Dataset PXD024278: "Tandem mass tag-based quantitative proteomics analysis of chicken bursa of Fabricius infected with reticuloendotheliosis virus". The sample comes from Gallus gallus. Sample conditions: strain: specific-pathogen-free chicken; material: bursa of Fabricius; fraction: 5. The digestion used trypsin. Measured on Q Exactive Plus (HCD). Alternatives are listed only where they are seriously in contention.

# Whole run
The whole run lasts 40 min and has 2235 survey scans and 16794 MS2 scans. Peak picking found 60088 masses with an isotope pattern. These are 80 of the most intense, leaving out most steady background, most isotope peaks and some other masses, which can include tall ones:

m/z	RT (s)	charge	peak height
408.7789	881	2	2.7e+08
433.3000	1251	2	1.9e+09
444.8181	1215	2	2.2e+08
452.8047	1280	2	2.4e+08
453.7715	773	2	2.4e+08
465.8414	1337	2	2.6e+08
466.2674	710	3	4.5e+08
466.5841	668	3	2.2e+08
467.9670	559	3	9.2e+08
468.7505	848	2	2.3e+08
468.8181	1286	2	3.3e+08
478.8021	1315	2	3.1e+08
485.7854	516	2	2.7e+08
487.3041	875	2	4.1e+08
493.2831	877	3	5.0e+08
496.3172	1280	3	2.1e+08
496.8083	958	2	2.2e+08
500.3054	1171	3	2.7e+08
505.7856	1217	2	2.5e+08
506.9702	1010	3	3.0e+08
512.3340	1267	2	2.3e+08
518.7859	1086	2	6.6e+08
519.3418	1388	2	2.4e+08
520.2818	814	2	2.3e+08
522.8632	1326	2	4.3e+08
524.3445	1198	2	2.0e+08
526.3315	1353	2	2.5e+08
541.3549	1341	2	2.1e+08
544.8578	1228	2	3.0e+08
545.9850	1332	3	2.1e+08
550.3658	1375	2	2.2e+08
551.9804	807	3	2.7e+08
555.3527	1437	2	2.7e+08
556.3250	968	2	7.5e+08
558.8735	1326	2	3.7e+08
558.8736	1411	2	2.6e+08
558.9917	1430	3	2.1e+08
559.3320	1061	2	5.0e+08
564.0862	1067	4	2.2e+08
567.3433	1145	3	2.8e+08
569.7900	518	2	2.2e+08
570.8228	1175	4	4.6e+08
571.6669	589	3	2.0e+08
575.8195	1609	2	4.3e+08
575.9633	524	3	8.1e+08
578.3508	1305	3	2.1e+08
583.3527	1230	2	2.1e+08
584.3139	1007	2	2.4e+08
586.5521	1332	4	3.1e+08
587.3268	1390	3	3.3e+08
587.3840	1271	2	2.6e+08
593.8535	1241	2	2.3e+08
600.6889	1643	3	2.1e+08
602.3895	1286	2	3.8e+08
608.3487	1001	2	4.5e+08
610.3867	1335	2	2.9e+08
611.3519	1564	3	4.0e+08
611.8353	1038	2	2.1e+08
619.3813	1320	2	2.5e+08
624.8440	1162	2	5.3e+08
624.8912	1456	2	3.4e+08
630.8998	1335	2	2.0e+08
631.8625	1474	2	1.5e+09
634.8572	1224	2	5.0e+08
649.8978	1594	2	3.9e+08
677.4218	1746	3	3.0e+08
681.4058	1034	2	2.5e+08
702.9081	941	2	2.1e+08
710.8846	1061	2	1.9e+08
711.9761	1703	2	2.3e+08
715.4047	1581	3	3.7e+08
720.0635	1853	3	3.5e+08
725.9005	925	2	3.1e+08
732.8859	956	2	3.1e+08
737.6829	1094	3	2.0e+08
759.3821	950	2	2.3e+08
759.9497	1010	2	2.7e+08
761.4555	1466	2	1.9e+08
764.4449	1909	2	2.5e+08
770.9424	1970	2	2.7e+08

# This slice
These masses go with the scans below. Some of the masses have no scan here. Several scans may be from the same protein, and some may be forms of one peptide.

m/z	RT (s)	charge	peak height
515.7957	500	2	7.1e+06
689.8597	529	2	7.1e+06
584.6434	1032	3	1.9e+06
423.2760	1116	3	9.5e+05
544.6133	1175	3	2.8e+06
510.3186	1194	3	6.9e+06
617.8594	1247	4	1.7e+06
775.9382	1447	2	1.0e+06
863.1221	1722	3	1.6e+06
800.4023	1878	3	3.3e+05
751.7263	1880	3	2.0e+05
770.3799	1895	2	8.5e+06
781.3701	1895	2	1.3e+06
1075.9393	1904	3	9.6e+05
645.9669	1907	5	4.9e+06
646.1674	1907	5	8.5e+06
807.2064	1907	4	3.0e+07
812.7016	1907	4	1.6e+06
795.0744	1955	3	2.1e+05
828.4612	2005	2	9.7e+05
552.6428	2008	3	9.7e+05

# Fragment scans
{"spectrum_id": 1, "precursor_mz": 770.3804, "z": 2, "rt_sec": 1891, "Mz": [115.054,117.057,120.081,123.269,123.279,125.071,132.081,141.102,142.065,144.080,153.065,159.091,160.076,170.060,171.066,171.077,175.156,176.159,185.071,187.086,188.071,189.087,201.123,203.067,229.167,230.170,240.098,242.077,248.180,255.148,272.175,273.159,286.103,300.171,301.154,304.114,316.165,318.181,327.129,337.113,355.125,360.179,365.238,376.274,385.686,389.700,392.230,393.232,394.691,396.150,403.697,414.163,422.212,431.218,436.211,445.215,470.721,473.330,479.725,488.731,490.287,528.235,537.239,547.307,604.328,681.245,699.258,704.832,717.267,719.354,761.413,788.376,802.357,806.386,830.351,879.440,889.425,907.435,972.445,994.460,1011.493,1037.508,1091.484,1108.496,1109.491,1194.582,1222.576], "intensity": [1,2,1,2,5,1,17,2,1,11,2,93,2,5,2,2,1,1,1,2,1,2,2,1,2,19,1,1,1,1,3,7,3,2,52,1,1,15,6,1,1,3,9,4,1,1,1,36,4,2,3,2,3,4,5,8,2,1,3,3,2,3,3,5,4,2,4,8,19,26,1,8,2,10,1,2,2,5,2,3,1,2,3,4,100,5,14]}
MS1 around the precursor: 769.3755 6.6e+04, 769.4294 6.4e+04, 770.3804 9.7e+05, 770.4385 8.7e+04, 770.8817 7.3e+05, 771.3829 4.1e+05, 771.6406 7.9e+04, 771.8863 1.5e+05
Interpreted peaks:
Imm-W: 159.091
ST-H2O internal: 171.077
ST internal: 189.087
DS internal: 203.067
cleaved tag: 230.170
DST-H2O internal: 286.103
y2-H2O: 300.171
DST internal: 304.114
y2: 318.181
PGGD internal: 327.129
a1: 365.238
b1: 393.232
PGGDS internal: 414.163
b2: 490.287
b3: 547.307
b4: 604.328
b5: 719.354
b6-H2O: 788.376
b6: 806.386
a7: 879.440
b7-H2O: 889.425
b7: 907.435
b8: 994.460
b9-H2O: 1091.484
b9: 1109.491
a10: 1194.582
b10: 1222.576
Matches:
1) [+229.1629]-YPGGDSTSDIWI, high
Protein: Methanethiol oxidase (SELENBP1, A0A8V1ABZ5)

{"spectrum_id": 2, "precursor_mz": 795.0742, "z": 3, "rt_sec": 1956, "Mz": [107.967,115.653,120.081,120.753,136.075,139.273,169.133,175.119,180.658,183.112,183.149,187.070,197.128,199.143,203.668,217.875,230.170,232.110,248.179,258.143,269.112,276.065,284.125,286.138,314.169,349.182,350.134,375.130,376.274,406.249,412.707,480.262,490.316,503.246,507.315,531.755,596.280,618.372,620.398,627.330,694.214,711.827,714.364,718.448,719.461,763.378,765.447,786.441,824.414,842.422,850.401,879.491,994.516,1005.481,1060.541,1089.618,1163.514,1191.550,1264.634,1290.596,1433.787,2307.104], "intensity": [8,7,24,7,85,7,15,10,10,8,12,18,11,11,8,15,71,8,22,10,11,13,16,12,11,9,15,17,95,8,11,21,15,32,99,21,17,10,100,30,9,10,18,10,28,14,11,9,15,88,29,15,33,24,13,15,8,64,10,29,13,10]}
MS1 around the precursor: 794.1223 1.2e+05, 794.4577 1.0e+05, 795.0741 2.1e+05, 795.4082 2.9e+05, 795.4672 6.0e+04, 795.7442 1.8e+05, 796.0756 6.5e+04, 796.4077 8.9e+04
Interpreted peaks:
Imm-F: 120.081
Imm-Y: 136.075
GE internal: 187.070
VV internal: 199.143
cleaved tag: 230.170
DC[+57.0215] internal: 276.065
GEV internal: 286.138
VVD internal: 314.169
YGE internal: 350.134
VDC[+57.0215] internal: 375.130
y1: 376.274
b2: 480.262
y2: 507.315
y3: 620.398
b3: 627.330
b4: 714.364
y4: 719.461
b5-H2O: 824.414
b5: 842.422
y5: 879.491
y6: 994.516
b6: 1005.481
b8: 1191.550
b9: 1290.596
Matches:
1) [+229.1629]-SYFSQYGEVVDC[+57.0215]VIMK[+229.1629], high
Protein: DAZ-associated protein 1 (DAZAP1, Q5ZM92)

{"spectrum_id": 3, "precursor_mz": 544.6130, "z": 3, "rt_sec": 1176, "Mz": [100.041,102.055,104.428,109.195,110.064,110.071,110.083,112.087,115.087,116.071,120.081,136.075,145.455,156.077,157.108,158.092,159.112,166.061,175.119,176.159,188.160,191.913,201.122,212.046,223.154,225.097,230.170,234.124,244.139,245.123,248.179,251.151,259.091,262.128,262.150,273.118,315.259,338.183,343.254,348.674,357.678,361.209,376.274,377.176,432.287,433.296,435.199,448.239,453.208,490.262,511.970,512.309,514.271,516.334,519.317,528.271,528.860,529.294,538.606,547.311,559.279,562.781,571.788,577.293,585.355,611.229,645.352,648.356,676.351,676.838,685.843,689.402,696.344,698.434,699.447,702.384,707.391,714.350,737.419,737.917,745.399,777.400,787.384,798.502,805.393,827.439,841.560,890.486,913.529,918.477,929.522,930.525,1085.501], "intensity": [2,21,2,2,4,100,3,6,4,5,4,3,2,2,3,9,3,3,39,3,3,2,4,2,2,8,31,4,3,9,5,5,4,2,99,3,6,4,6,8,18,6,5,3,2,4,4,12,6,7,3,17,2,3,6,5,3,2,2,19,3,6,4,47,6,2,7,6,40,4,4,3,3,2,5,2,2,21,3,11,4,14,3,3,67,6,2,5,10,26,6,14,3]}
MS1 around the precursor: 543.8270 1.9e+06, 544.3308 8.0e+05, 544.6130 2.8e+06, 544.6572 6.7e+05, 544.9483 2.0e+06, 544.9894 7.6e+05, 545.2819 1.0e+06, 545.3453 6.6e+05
Interpreted peaks:
Imm-E: 102.055
Imm-H: 110.071
Imm-R-NH3: 112.087
y1-H2O: 157.108
y1-NH3: 158.092
y1: 175.119
SL internal: 201.122
LH-CO internal: 223.154
HS internal: 225.097
cleaved tag: 230.170
y2-H2O: 244.139
y2-NH3: 245.123
LH internal: 251.151
EE internal: 259.091
y2: 262.150
LHS internal: 338.183
y6-H2O^2+: 348.674
y6^2+: 357.678
b1: 361.209
y3: 377.176
b2: 448.239
HSLD internal: 453.208
y4: 490.262
a3: 519.317
b7^2+: 528.271
b3-H2O: 529.294
precursor-H2O^3+: 538.606
b3: 547.311
y5-H2O: 559.279
b8-H2O^2+: 562.781
b8^2+: 571.788
y5: 577.293
a4: 648.356
b4: 676.351
b10-H2O^2+: 676.838
b10^2+: 685.843
y6-H2O: 696.344
y6: 714.350
a5: 777.400
b5-H2O: 787.384
b5: 805.393
y7: 827.439
a6: 890.486
b6: 918.477
Matches:
1) [+229.1629]-MSVEELHSLDSR, high
Protein: Ubiquitin carboxyl-terminal hydrolase CYLD (CYLD, A0A8V0ZJC8)

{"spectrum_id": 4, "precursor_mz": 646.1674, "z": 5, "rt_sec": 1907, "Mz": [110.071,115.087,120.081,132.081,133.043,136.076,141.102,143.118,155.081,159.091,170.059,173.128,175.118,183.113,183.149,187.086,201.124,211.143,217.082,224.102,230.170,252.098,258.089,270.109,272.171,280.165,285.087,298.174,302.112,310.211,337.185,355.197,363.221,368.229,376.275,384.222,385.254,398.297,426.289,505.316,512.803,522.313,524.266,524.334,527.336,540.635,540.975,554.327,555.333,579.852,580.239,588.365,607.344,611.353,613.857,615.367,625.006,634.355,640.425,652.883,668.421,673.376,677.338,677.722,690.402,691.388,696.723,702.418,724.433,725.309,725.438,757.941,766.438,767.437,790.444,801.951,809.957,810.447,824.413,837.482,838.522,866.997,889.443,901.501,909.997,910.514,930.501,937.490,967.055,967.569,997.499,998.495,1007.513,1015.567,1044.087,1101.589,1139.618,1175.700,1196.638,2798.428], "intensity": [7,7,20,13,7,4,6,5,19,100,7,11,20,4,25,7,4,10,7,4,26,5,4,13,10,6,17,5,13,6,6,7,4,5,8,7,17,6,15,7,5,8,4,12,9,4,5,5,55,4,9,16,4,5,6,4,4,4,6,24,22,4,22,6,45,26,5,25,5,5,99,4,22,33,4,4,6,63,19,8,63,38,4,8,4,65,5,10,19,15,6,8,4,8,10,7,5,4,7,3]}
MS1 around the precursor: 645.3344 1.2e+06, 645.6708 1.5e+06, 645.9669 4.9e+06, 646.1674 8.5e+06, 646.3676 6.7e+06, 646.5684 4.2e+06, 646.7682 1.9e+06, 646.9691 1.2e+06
Interpreted peaks:
Imm-H: 110.071
GP internal: 155.081
Imm-W: 159.091
LS-CO internal: 173.128
y1: 175.118
LS-H2O internal: 183.113
PL-CO internal: 183.149
LS internal: 201.124
PL internal: 211.143
SE internal: 217.082
cleaved tag: 230.170
DGP internal: 270.109
PLS-H2O internal: 280.165
PLS internal: 298.174
WD internal: 302.112
GPLS internal: 355.197
y3-NH3: 368.229
y3: 385.254
a2: 398.297
b2: 426.289
y4: 522.313
y7^2+: 524.334
a3: 527.336
y12^3+: 540.635
b3: 555.333
y8-NH3^2+: 579.852
y8^2+: 588.365
y14^3+: 607.344
EQK[+229.1629] internal: 615.367
a4: 640.425
y9^2+: 652.883
b4: 668.421
y6-NH3: 673.376
y6: 690.402
y10^2+: 702.418
b5: 725.438
y11-H2O^2+: 757.941
y12-NH3^2+: 801.951
y12^2+: 810.447
b6: 838.522
y13^2+: 866.997
y14-H2O^2+: 901.501
y14^2+: 910.514
y15^2+: 967.055
y16^2+: 1015.567
y17^2+: 1044.087
b8: 1139.618
b9: 1196.638
Matches:
1) [+229.1629]-PVELGLWDGPLSLSEVEQK[+229.1629]PAHPLR as its M+1 isotope, high
Protein: Phosphatidylethanolamine-binding protein 1 (PEBP1, A0A8V0ZTA5)

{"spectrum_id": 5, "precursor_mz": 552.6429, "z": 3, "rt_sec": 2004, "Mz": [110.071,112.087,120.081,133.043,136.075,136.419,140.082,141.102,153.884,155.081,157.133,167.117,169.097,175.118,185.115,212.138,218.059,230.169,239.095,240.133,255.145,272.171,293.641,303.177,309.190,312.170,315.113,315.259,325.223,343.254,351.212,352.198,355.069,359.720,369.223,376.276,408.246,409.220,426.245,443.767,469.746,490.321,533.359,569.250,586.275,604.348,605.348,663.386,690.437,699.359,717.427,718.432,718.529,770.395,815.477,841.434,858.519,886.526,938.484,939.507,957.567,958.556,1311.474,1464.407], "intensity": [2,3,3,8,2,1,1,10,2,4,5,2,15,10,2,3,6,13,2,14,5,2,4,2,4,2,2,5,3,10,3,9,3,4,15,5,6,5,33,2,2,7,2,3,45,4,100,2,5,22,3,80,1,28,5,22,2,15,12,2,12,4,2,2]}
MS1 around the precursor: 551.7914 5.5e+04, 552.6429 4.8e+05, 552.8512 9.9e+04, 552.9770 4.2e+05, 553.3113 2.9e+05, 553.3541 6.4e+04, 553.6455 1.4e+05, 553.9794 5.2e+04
Interpreted peaks:
Imm-R-NH3: 112.087
Imm-F: 120.081
Imm-C(cam): 133.043
PA-CO internal: 141.102
GP internal: 155.081
PA internal: 169.097
y1: 175.118
y3^2+: 185.115
C[+57.0215]G internal: 218.059
cleaved tag: 230.169
PAA internal: 240.133
y2-NH3: 255.145
y2: 272.171
y5^2+: 293.641
C[+57.0215]GP internal: 315.113
a1: 315.259
b1: 343.254
y3-H2O: 351.212
y3-NH3: 352.198
y3: 369.223
y4-NH3: 409.220
y4: 426.245
y9^2+: 469.746
b2: 490.321
y5-NH3: 569.250
y5: 586.275
b3: 605.348
a4: 690.437
y6: 699.359
b4: 718.432
y7: 770.395
b5: 815.477
y8: 841.434
b6: 886.526
y9: 938.484
b7: 957.567
Matches:
1) [+229.1629]-LFDLPAALC[+57.0215]GPPR, high
Protein: Telomerase Cajal body protein 1 (WRAP53, A0A8V0X313)

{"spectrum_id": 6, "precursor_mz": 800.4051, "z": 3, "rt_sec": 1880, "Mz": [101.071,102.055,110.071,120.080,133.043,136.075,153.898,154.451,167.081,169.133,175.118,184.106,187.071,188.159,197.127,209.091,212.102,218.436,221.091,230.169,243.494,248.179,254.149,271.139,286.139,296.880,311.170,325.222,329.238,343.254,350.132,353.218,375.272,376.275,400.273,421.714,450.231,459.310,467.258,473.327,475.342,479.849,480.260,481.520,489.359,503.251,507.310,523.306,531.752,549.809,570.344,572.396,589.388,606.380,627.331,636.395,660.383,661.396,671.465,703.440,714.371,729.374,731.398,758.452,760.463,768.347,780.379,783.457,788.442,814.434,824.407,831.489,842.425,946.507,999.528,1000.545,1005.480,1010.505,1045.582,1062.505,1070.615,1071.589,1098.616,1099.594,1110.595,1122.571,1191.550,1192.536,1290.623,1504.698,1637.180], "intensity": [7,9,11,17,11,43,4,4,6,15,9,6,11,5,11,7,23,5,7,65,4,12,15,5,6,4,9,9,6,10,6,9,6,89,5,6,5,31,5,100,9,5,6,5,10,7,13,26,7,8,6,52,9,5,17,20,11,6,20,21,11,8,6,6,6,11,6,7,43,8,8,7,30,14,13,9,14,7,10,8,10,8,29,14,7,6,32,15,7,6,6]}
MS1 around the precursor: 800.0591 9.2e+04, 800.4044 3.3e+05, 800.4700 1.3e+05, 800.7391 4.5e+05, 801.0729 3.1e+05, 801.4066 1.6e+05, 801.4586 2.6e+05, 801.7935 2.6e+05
Relative to scan 2, the neutral mass is about 15.99 Da heavier. The peaks in common include that scan's b2, b3, b4, b5, b6, b8, b9 and y1. Moved by the same mass: scan 2's y2 to 523.306, y3 to 636.395, y6 to 1010.505.
Interpreted peaks:
Imm-Q: 101.071
Imm-E: 102.055
Imm-F: 120.080
Imm-C(cam): 133.043
Imm-Y: 136.075
cleaved tag: 230.169
GEV internal: 286.139
YGE internal: 350.132
y1: 376.275
y2-CH4SO: 459.310
b2: 480.260
y2: 523.306
y3-CH4SO: 572.396
b3: 627.331
y3: 636.395
y4-CH4SO: 671.465
b4: 714.371
b5-H2O: 824.407
y5-CH4SO: 831.489
b5: 842.425
b6: 1005.480
y6: 1010.505
y7-CH4SO: 1045.582
b7: 1062.505
b8: 1191.550
b9: 1290.623
b11: 1504.698
Matches:
1) [+229.1629]-SYFSQYGEVVDC[+57.0215]VIM[+15.9949]K[+229.1629], high
Protein: DAZ-associated protein 1 (DAZAP1, Q5ZM92)

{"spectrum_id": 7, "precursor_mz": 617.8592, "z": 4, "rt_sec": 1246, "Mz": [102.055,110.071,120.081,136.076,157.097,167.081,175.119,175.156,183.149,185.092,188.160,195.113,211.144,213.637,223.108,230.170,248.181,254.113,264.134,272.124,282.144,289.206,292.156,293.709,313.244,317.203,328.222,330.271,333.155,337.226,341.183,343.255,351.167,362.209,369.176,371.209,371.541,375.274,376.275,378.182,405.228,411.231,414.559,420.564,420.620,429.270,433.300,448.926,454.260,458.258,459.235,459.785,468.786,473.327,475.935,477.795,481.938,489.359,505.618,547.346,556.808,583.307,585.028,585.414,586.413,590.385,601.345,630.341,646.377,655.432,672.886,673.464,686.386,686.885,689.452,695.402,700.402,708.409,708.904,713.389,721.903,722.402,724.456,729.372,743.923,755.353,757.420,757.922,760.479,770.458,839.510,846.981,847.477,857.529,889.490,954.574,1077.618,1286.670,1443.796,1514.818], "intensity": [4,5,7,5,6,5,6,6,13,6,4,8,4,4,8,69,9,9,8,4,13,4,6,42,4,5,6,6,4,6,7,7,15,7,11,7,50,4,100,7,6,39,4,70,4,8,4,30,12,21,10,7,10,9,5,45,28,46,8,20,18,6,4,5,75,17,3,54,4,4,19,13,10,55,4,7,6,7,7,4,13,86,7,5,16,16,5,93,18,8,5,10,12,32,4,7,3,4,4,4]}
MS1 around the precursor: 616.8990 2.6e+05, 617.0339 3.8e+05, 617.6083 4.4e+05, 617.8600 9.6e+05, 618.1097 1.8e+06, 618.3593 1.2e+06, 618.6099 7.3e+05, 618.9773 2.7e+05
Interpreted peaks:
Imm-E: 102.055
Imm-H: 110.071
Imm-F: 120.081
PS-CO internal: 157.097
PS-H2O internal: 167.081
PL-CO internal: 183.149
PS internal: 185.092
PP internal: 195.113
PL internal: 211.144
cleaved tag: 230.170
PSS-H2O internal: 254.113
PPS-H2O internal: 264.134
PSS internal: 272.124
PPS internal: 282.144
a1: 289.206
b3^2+: 292.156
y3^2+: 293.709
b1: 317.203
y4-H2O^2+: 328.222
y4^2+: 337.226
b5-H2O^2+: 369.176
b6^3+: 371.541
y1: 376.275
b5^2+: 378.182
b7^3+: 420.564
y6^2+: 429.270
b2: 454.260
b8^3+: 458.258
y7-H2O^2+: 468.786
y7^2+: 477.795
b9^3+: 481.938
y2: 489.359
b10^3+: 505.618
b6^2+: 556.808
b3: 583.307
y3: 586.413
b7^2+: 630.341
y4-H2O: 655.432
b8^2+: 686.885
K[+229.1629]FIA internal: 689.452
b9^2+: 722.402
b5: 755.353
b10^2+: 757.922
y5: 760.479
y6-H2O: 839.510
y6: 857.529
b13-H2O^2+: 889.490
y7: 954.574
b9: 1443.796
Matches:
1) [+229.1629]-SHEGDK[+229.1629]FIAAPPSSPLK[+229.1629], high
Protein: CCR4-NOT transcription complex subunit 10 (CNOT10, Q5ZIW2)

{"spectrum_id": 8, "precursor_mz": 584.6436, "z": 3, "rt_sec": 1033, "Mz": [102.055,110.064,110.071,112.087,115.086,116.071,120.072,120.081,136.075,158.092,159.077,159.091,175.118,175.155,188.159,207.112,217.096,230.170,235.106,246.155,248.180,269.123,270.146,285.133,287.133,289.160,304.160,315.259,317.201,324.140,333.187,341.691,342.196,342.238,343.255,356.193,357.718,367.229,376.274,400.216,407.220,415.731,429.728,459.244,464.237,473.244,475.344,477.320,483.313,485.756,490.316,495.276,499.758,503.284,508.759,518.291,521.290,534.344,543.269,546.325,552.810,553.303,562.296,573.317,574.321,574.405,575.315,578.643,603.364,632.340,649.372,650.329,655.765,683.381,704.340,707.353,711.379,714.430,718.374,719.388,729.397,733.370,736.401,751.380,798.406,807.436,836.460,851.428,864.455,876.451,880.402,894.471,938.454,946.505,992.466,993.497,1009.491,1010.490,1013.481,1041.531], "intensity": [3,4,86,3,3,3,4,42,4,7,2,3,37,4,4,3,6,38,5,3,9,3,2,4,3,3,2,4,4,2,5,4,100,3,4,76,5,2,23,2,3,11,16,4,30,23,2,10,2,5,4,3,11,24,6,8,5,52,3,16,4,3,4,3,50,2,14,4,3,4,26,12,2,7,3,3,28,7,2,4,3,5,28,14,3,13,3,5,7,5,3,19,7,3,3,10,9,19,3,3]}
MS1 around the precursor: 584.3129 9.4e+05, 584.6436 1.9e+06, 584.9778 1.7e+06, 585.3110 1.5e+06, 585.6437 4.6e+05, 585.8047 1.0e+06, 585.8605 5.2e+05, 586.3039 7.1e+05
Interpreted peaks:
Imm-H: 110.071
Imm-F: 120.081
SA internal: 159.077
FS-CO internal: 207.112
FS-H2O internal: 217.096
cleaved tag: 230.170
FS internal: 235.106
HF internal: 285.133
a1: 315.259
b1: 343.255
b4^2+: 356.193
y1: 376.274
b5^2+: 429.728
b6-H2O^2+: 464.237
b6^2+: 473.244
y2: 477.320
b7-H2O^2+: 499.758
b2: 503.284
b7^2+: 508.759
y3: 534.344
b8-H2O^2+: 543.269
a3: 546.325
b3: 574.321
precursor-H2O^3+: 578.643
y4-NH3: 632.340
y4: 649.372
a4: 683.381
b4: 711.379
y5: 736.401
y6: 807.436
y7-H2O: 876.451
y7: 894.471
y8: 1041.531
Matches:
1) [+229.1629]-LC[+57.0215]AHFSASN[+0.9840]GTK[+229.1629], high
Protein: Poly [ADP-ribose] polymerase (PARP4, A0A8V0XGA9)

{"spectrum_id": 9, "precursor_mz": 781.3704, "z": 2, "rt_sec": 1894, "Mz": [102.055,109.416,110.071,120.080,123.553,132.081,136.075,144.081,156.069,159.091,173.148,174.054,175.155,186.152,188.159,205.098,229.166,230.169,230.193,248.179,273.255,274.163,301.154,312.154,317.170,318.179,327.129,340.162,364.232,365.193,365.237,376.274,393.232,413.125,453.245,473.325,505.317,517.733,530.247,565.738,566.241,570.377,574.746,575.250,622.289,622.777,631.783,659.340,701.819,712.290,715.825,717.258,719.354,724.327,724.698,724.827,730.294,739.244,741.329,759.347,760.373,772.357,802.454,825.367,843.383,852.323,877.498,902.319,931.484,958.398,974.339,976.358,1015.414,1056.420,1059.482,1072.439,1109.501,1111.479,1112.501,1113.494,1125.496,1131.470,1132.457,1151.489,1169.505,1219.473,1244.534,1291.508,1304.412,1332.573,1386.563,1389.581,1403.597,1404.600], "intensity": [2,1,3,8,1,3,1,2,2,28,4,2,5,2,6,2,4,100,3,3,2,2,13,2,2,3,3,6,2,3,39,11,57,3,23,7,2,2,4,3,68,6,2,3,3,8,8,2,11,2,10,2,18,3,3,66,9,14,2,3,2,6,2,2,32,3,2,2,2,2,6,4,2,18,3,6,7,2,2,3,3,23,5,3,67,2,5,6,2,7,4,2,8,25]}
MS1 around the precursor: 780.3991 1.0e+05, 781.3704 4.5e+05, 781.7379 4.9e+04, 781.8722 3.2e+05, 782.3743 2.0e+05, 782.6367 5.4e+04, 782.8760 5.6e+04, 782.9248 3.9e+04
Against scan 1, the neutral mass is about 21.98 Da heavier. The peaks in common include scan 1's b1, b5 and y2. Shifted by that mass: that scan's b9 to 1131.470, b10 to 1244.534.
Interpreted peaks:
Imm-Y: 136.075
Imm-W: 159.091
cleaved tag: 230.169
y2: 318.179
PGGD internal: 327.129
a1: 365.237
b1: 393.232
STSD[+21.9819] internal: 413.125
b5: 719.354
precursor-H2O^2+: 772.357
y7-H2O: 825.367
y7: 843.383
y8: 958.398
y9: 1015.414
y10: 1072.439
b9: 1131.470
y11-H2O: 1151.489
y11: 1169.505
b10: 1244.534
Matches:
1) [+229.1629]-YPGGDSTSDIWI and a sodium ion in place of a proton (+21.982 Da), position not fixed by the fragments, fairly high
Protein: Methanethiol oxidase (SELENBP1, A0A8V1ABZ5)

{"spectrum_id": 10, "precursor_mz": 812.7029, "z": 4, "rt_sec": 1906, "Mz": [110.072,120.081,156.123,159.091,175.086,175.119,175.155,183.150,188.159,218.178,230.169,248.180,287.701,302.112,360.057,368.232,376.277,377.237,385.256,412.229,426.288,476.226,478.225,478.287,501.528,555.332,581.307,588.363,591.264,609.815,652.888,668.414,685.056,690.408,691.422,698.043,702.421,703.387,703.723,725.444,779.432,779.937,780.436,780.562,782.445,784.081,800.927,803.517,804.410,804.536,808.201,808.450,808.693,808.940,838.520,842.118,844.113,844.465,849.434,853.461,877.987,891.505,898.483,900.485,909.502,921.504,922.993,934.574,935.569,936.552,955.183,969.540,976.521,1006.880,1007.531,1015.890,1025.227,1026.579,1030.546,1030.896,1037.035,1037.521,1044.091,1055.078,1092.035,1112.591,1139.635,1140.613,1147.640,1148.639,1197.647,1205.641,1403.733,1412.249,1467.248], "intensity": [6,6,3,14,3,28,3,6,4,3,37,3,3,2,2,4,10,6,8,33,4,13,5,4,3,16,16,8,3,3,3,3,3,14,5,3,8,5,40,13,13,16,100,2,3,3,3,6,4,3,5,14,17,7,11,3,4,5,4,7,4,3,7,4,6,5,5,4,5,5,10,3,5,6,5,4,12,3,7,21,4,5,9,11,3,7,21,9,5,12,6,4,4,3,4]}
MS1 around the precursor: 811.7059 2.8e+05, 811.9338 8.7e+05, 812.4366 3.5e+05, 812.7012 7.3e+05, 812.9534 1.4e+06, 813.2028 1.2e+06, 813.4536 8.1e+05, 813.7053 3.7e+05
Interpreted peaks:
Imm-H: 110.072
Imm-W: 159.091
y1: 175.119
cleaved tag: 230.169
y3-NH3: 368.232
y3: 385.256
b2: 426.288
b3: 555.332
y8^2+: 588.363
y9^2+: 652.888
b4: 668.414
y6: 690.408
y10^2+: 702.421
y17^3+: 703.723
b5: 725.444
precursor-H2O^4+: 808.201
precursor-NH3^4+: 808.450
b6: 838.520
y13^2+: 877.987
y22^3+: 898.483
y14^2+: 921.504
b22^3+: 955.183
y15-NH3^2+: 969.540
b24^3+: 1025.227
y16^2+: 1026.579
y17^2+: 1055.078
y18^2+: 1112.591
b8: 1139.635
y19^2+: 1205.641
Matches:
1) [+229.1629]-PVELGLWDGPLSLSEVEQK[+229.1629]PAHPLR, carrying a sodium ion in place of a proton (+21.982 Da) at an undetermined site, fairly high
Protein: Phosphatidylethanolamine-binding protein 1 (PEBP1, A0A8V0ZTA5)

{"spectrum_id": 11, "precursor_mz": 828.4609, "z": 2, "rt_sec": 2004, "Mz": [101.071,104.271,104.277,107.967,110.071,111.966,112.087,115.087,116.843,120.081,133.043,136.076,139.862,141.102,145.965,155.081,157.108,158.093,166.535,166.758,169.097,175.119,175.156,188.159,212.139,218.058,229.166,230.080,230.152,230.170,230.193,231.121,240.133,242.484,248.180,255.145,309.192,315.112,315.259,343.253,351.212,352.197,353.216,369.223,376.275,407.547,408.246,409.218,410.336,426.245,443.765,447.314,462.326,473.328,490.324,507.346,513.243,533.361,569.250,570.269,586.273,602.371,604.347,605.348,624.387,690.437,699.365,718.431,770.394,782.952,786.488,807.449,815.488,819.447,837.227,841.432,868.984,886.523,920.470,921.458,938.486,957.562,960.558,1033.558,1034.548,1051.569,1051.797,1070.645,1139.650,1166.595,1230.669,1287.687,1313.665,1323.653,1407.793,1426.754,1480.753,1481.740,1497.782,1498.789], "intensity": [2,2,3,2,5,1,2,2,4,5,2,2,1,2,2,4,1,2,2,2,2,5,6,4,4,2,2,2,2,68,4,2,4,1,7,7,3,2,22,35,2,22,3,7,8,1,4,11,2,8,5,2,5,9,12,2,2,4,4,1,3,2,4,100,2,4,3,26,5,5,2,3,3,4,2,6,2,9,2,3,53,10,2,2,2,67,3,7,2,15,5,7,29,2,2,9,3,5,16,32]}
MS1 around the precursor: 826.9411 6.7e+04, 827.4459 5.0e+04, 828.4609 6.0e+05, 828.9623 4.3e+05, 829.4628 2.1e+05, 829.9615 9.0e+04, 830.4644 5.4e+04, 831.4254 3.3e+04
Same neutral mass as scan 5, at another charge and at about the same time. Shared peaks include that scan's y1, y3, y4, y5, y6, y7, y8 and y9.
Interpreted peaks:
Imm-R-NH3: 112.087
Imm-F: 120.081
Imm-C(cam): 133.043
PA-CO internal: 141.102
GP internal: 155.081
y1-H2O: 157.108
y1-NH3: 158.093
PA internal: 169.097
y1: 175.119
C[+57.0215]G internal: 218.058
cleaved tag: 230.170
PAA internal: 240.133
y2-NH3: 255.145
C[+57.0215]GP internal: 315.112
a1: 315.259
b1: 343.253
y3-H2O: 351.212
y3-NH3: 352.197
LPAA internal: 353.216
y3: 369.223
y4-NH3: 409.218
y4: 426.245
a2: 462.326
b2: 490.324
y5-NH3: 569.250
PAALC[+57.0215]G internal: 570.269
y5: 586.273
b3: 605.348
a4: 690.437
y6: 699.365
b4: 718.431
y7: 770.394
b5: 815.488
precursor-H2O^2+: 819.447
y8: 841.432
b6: 886.523
y9-NH3: 921.458
y9: 938.486
b7: 957.562
y10-NH3: 1034.548
y10: 1051.569
b8: 1070.645
y11: 1166.595
b9: 1230.669
b10: 1287.687
y12: 1313.665
Matches:
1) [+229.1629]-LFDLPAALC[+57.0215]GPPR, high
Protein: Telomerase Cajal body protein 1 (WRAP53, A0A8V0X313)

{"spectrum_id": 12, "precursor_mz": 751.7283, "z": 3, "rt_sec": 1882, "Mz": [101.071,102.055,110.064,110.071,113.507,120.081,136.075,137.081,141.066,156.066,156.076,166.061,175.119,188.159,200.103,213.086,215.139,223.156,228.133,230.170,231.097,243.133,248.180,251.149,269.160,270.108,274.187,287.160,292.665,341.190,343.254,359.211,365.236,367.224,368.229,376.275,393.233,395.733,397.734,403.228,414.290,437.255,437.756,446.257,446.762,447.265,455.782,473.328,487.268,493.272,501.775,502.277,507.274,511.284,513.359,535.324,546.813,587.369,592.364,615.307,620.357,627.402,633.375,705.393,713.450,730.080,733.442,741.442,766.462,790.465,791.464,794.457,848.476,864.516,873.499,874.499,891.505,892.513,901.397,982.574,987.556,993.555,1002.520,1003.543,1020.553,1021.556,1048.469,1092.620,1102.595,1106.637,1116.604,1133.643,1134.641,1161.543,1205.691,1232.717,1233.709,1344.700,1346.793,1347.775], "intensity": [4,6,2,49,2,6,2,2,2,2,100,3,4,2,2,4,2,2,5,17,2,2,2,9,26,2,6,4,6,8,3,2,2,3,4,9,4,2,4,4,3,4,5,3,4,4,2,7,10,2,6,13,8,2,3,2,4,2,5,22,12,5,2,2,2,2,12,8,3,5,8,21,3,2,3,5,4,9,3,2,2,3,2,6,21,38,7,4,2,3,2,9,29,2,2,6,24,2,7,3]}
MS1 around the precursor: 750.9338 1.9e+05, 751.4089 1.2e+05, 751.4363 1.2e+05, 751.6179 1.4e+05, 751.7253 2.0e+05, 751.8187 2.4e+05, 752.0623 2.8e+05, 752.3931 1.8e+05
Interpreted peaks:
Imm-Q: 101.071
Imm-E: 102.055
Imm-F: 120.081
y1: 175.119
cleaved tag: 230.170
y2: 274.187
b1: 359.211
y3: 403.228
b2: 487.268
y5: 615.307
a5: 766.462
b5: 794.457
y8: 901.397
y9: 1048.469
b8: 1092.620
y10: 1161.543
b9: 1205.691
Matches:
1) [+229.1629]-EQPPLVQAIFNGDPDEVR, fairly high
Protein: Ankyrin repeat domain 28 (ANKRD28, A0A3Q2U8S7)

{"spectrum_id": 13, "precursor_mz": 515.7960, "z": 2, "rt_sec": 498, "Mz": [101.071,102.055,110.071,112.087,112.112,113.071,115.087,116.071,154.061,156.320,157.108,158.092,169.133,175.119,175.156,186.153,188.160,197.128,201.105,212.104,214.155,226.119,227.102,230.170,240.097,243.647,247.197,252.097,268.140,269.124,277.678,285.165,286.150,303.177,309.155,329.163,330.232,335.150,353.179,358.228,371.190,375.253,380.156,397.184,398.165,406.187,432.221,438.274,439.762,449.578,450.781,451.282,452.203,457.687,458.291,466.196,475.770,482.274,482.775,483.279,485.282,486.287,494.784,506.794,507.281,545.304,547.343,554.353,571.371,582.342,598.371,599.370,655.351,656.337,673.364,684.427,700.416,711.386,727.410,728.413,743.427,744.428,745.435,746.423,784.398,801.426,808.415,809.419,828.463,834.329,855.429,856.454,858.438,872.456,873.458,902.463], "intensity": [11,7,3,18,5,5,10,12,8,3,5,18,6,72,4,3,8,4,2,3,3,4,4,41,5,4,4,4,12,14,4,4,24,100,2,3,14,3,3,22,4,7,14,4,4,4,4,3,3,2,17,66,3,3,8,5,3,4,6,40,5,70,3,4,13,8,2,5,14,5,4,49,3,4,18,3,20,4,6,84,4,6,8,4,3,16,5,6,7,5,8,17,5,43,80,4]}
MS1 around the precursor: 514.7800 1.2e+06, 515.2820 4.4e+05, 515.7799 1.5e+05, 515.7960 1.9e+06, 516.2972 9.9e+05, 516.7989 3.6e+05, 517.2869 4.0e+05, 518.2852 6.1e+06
Interpreted peaks:
Imm-Q: 101.071
Imm-E: 102.055
Imm-R-NH3: 112.087
y1-H2O: 157.108
y1-NH3: 158.092
y1: 175.119
cleaved tag: 230.170
y3-H2O: 285.165
y3-NH3: 286.150
y3: 303.177
a1: 330.232
QLE-H2O internal: 353.179
b1: 358.228
QLE internal: 371.190
y4: 432.221
a2: 458.291
b2: 486.287
precursor-H2O^2+: 506.794
precursor-NH3^2+: 507.281
y5: 545.304
a3: 571.371
b3-NH3: 582.342
b3: 599.370
y6-H2O: 655.351
y6-NH3: 656.337
y6: 673.364
a4: 700.416
b4-NH3: 711.386
b4: 728.413
Matches:
1) [+229.1629]-QQLEGAR, high
Protein: Tyrosine-protein kinase receptor (LTK, A0A8V0ZP30)

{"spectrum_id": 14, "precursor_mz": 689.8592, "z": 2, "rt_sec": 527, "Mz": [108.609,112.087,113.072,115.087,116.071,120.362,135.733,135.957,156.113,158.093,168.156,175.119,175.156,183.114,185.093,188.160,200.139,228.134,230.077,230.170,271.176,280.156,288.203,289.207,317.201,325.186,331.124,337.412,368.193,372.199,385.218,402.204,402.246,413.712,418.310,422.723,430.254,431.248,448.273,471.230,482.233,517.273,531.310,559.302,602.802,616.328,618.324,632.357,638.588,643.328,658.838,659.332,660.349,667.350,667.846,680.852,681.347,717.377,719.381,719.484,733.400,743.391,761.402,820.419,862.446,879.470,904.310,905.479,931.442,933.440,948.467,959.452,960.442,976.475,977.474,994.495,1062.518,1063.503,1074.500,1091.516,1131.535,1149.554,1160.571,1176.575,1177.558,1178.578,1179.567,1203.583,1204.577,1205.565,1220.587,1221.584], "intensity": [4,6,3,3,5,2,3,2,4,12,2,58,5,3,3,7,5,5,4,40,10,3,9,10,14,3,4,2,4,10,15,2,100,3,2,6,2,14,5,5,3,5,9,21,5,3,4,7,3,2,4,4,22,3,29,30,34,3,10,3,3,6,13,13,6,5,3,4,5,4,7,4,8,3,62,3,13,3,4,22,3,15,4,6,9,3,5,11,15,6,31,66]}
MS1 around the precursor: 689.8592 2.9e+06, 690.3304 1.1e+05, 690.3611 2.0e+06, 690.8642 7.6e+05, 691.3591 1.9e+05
Interpreted peaks:
Imm-R-NH3: 112.087
y1-NH3: 158.093
y1: 175.119
NL-CO internal: 200.139
NL internal: 228.134
DN internal: 230.077
cleaved tag: 230.170
y2-NH3: 271.176
y2: 288.203
a1: 289.207
b1: 317.201
TDN internal: 331.124
y3-NH3: 385.218
y7-NH3^2+: 402.204
y3: 402.246
b2: 431.248
y4: 517.273
a3: 531.310
b3: 559.302
y5: 618.324
a4: 632.357
b4-NH3: 643.328
b4: 660.349
precursor-H2O^2+: 680.852
precursor-NH3^2+: 681.347
y6: 719.381
a5: 733.400
b5-H2O: 743.391
b5: 761.402
y7: 820.419
b6: 862.446
y8-NH3: 931.442
y8: 948.467
b7-H2O: 959.452
b7-NH3: 960.442
b7: 977.474
y9: 1062.518
b8-NH3: 1074.500
b8: 1091.516
b9: 1204.577
Matches:
1) [+229.1629]-SNQTTTDNLR, high
Protein: CCR4-NOT transcription complex subunit 10 (CNOT10, Q5ZIW2)

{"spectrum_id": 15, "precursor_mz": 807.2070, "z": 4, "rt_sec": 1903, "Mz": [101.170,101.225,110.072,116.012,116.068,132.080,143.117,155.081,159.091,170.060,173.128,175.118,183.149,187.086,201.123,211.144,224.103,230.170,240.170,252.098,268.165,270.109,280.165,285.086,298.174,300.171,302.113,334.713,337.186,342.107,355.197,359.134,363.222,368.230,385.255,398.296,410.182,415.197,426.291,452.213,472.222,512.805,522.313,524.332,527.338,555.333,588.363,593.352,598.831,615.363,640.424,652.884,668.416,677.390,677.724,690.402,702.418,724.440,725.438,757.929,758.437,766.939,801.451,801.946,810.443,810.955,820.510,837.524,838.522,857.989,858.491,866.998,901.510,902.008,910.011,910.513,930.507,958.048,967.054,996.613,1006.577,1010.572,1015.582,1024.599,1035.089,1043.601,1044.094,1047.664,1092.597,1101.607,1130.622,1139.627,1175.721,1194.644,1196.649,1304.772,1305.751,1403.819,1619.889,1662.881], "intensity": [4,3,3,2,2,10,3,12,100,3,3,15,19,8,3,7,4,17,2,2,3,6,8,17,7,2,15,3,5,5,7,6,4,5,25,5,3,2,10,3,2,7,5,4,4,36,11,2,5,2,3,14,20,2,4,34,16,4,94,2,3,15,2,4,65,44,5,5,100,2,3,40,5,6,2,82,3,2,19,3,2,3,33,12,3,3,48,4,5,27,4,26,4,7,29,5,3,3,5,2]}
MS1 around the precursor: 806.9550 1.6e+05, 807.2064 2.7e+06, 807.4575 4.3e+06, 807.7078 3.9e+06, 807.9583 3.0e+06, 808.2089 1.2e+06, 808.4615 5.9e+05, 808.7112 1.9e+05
Relative to scan 10, the neutral mass is about 21.98 Da lighter. The peaks in common include scan 10's b6, b8, y1, y3, y6, y8^2+, y9^2+ and y10^2+. Moved by the same mass, divided by the ion's charge: scan 10's y13^2+ to 866.998, y14^2+ to 910.513, y16^2+ to 1015.582, y17^2+ to 1044.094, y18^2+ to 1101.607.
Interpreted peaks:
Imm-H: 110.072
GP internal: 155.081
Imm-W: 159.091
LS-CO internal: 173.128
y1: 175.118
PL-CO internal: 183.149
LS internal: 201.123
PL internal: 211.144
cleaved tag: 230.170
GPL internal: 268.165
DGP internal: 270.109
PLS-H2O internal: 280.165
PLS internal: 298.174
LW internal: 300.171
WD internal: 302.113
GPLS internal: 355.197
WDG internal: 359.134
y3-NH3: 368.230
y3: 385.255
a2: 398.296
LWD internal: 415.197
b2: 426.291
GLWD internal: 472.222
y4: 522.313
y7^2+: 524.332
a3: 527.338
b3: 555.333
y8^2+: 588.363
y5: 593.352
EQK[+229.1629] internal: 615.363
a4: 640.424
y9^2+: 652.884
b4: 668.416
y16^3+: 677.390
y16^3+ 13C: 677.724
y6: 690.402
y10^2+: 702.418
b5: 725.438
y11-H2O^2+: 757.929
y11-H2O^2+ 13C: 758.437
y11^2+: 766.939
y12-H2O^2+: 801.451
y12-NH3^2+: 801.946
b6-H2O: 820.510
b6: 838.522
y13-H2O^2+: 857.989
y13-NH3^2+: 858.491
y13^2+: 866.998
y14-H2O^2+: 901.510
y14-NH3^2+: 902.008
y14^2+: 910.513
y15-H2O^2+: 958.048
y15^2+: 967.054
y16^2+: 1015.582
b7: 1024.599
y17-H2O^2+: 1035.089
y17^2+: 1044.094
y7: 1047.664
y18-H2O^2+: 1092.597
y18^2+: 1101.607
b8: 1139.627
y8: 1175.721
y19^2+: 1194.644
b9: 1196.649
y9: 1304.772
y10: 1403.819
y12: 1619.889
Matches:
1) [+229.1629]-PVELGLWDGPLSLSEVEQK[+229.1629]PAHPLR, high
Protein: Phosphatidylethanolamine-binding protein 1 (PEBP1, A0A8V0ZTA5)

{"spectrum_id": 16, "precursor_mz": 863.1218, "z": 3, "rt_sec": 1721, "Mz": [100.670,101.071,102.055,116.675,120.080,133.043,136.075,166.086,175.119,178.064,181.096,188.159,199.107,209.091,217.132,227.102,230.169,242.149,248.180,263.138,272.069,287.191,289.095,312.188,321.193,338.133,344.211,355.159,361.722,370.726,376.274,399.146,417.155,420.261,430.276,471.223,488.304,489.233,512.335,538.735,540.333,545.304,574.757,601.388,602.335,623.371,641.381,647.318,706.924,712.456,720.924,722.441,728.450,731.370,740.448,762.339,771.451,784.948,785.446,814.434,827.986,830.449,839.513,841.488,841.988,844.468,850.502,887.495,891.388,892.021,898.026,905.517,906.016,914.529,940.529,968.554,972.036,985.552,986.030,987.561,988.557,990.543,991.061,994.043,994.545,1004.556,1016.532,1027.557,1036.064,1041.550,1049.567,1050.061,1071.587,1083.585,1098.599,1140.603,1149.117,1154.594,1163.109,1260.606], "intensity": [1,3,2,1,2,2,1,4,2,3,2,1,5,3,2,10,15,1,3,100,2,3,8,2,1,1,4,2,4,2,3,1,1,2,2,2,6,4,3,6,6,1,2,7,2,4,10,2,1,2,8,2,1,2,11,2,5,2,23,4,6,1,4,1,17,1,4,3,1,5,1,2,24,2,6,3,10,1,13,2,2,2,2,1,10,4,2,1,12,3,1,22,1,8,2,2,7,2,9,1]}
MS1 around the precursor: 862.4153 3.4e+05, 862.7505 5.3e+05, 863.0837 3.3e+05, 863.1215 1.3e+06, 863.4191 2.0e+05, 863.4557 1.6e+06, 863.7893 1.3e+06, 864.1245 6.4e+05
Interpreted peaks:
Imm-Q: 101.071
Imm-E: 102.055
Imm-F: 120.080
Imm-C(cam): 133.043
y1: 166.086
PE-CO internal: 199.107
PE-H2O internal: 209.091
PE internal: 227.102
cleaved tag: 230.169
LQ internal: 242.149
y2: 263.138
b1: 287.191
QC[+57.0215] internal: 289.095
b2: 344.211
QPE internal: 355.159
QC[+57.0215]Q internal: 417.155
y4-H2O: 471.223
y4: 489.233
a4: 512.335
b4: 540.333
EDK[+229.1629] internal: 602.335
b5-H2O: 623.371
b5: 641.381
a6: 712.456
b10^2+: 720.924
b6-H2O: 722.441
K[+229.1629]ELQ internal: 728.450
EDK[+229.1629]E internal: 731.370
b6: 740.448
b11^2+: 785.446
b7: 839.513
b12^2+: 841.988
b13^2+: 906.016
b8: 968.554
b14^2+: 986.030
b15-NH3^2+: 1041.550
b15^2+: 1050.061
b9: 1083.585
b17-NH3^2+: 1154.594
b17^2+: 1163.109
Matches:
1) [+229.1629]-GGPVTVVEDK[+229.1629]ELQC[+57.0215]QPEPF, high
Protein: Methanethiol oxidase (SELENBP1, A0A8V1ABZ5)

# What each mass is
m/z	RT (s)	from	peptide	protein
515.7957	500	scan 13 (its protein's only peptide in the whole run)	[+229.1629]-QQLEGAR	LTK (rests on one peptide)
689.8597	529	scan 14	[+229.1629]-SNQTTTDNLR	CNOT10
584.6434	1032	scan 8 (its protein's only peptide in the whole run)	[+229.1629]-LC[+57.0215]AHFSASN[+0.9840]GTK[+229.1629]	PARP4 (rests on one peptide)
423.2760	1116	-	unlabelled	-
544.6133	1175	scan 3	[+229.1629]-MSVEELHSLDSR	CYLD
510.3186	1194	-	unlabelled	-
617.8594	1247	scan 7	[+229.1629]-SHEGDK[+229.1629]FIAAPPSSPLK[+229.1629]	CNOT10
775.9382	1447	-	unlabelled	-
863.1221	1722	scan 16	[+229.1629]-GGPVTVVEDK[+229.1629]ELQC[+57.0215]QPEPF	SELENBP1
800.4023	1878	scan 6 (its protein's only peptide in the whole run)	[+229.1629]-SYFSQYGEVVDC[+57.0215]VIM[+15.9949]K[+229.1629]	DAZAP1 (rests on one peptide)
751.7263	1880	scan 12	[+229.1629]-EQPPLVQAIFNGDPDEVR	ANKRD28
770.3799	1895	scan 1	[+229.1629]-YPGGDSTSDIWI	SELENBP1
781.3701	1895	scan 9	[+229.1629]-YPGGDSTSDIWI with a sodium ion in place of a proton (+21.982 Da) (unlocalised)	SELENBP1
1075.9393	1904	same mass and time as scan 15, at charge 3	[+229.1629]-PVELGLWDGPLSLSEVEQK[+229.1629]PAHPLR	PEBP1
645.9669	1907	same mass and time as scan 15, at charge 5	[+229.1629]-PVELGLWDGPLSLSEVEQK[+229.1629]PAHPLR	PEBP1
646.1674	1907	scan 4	[+229.1629]-PVELGLWDGPLSLSEVEQK[+229.1629]PAHPLR as its M+1 isotope	PEBP1
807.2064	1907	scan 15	[+229.1629]-PVELGLWDGPLSLSEVEQK[+229.1629]PAHPLR	PEBP1
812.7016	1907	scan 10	[+229.1629]-PVELGLWDGPLSLSEVEQK[+229.1629]PAHPLR and a sodium ion in place of a proton (+21.982 Da), position not fixed by the fragments	PEBP1
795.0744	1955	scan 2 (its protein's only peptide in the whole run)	[+229.1629]-SYFSQYGEVVDC[+57.0215]VIMK[+229.1629]	DAZAP1 (rests on one peptide)
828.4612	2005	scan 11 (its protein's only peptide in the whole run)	[+229.1629]-LFDLPAALC[+57.0215]GPPR	WRAP53 (rests on one peptide)
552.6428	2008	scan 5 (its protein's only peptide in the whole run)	[+229.1629]-LFDLPAALC[+57.0215]GPPR	WRAP53 (rests on one peptide)

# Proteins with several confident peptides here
- Scans 1, 9 and 16: 2 peptides of Methanethiol oxidase (SELENBP1, A0A8V1ABZ5). These scans cover residues 343-361 and 446-457 of its 457 residues.
- Scans 7 and 14: 2 peptides of CCR4-NOT transcription complex subunit 10 (CNOT10, Q5ZIW2). These scans cover residues 74-83 and 508-524 of its 744 residues.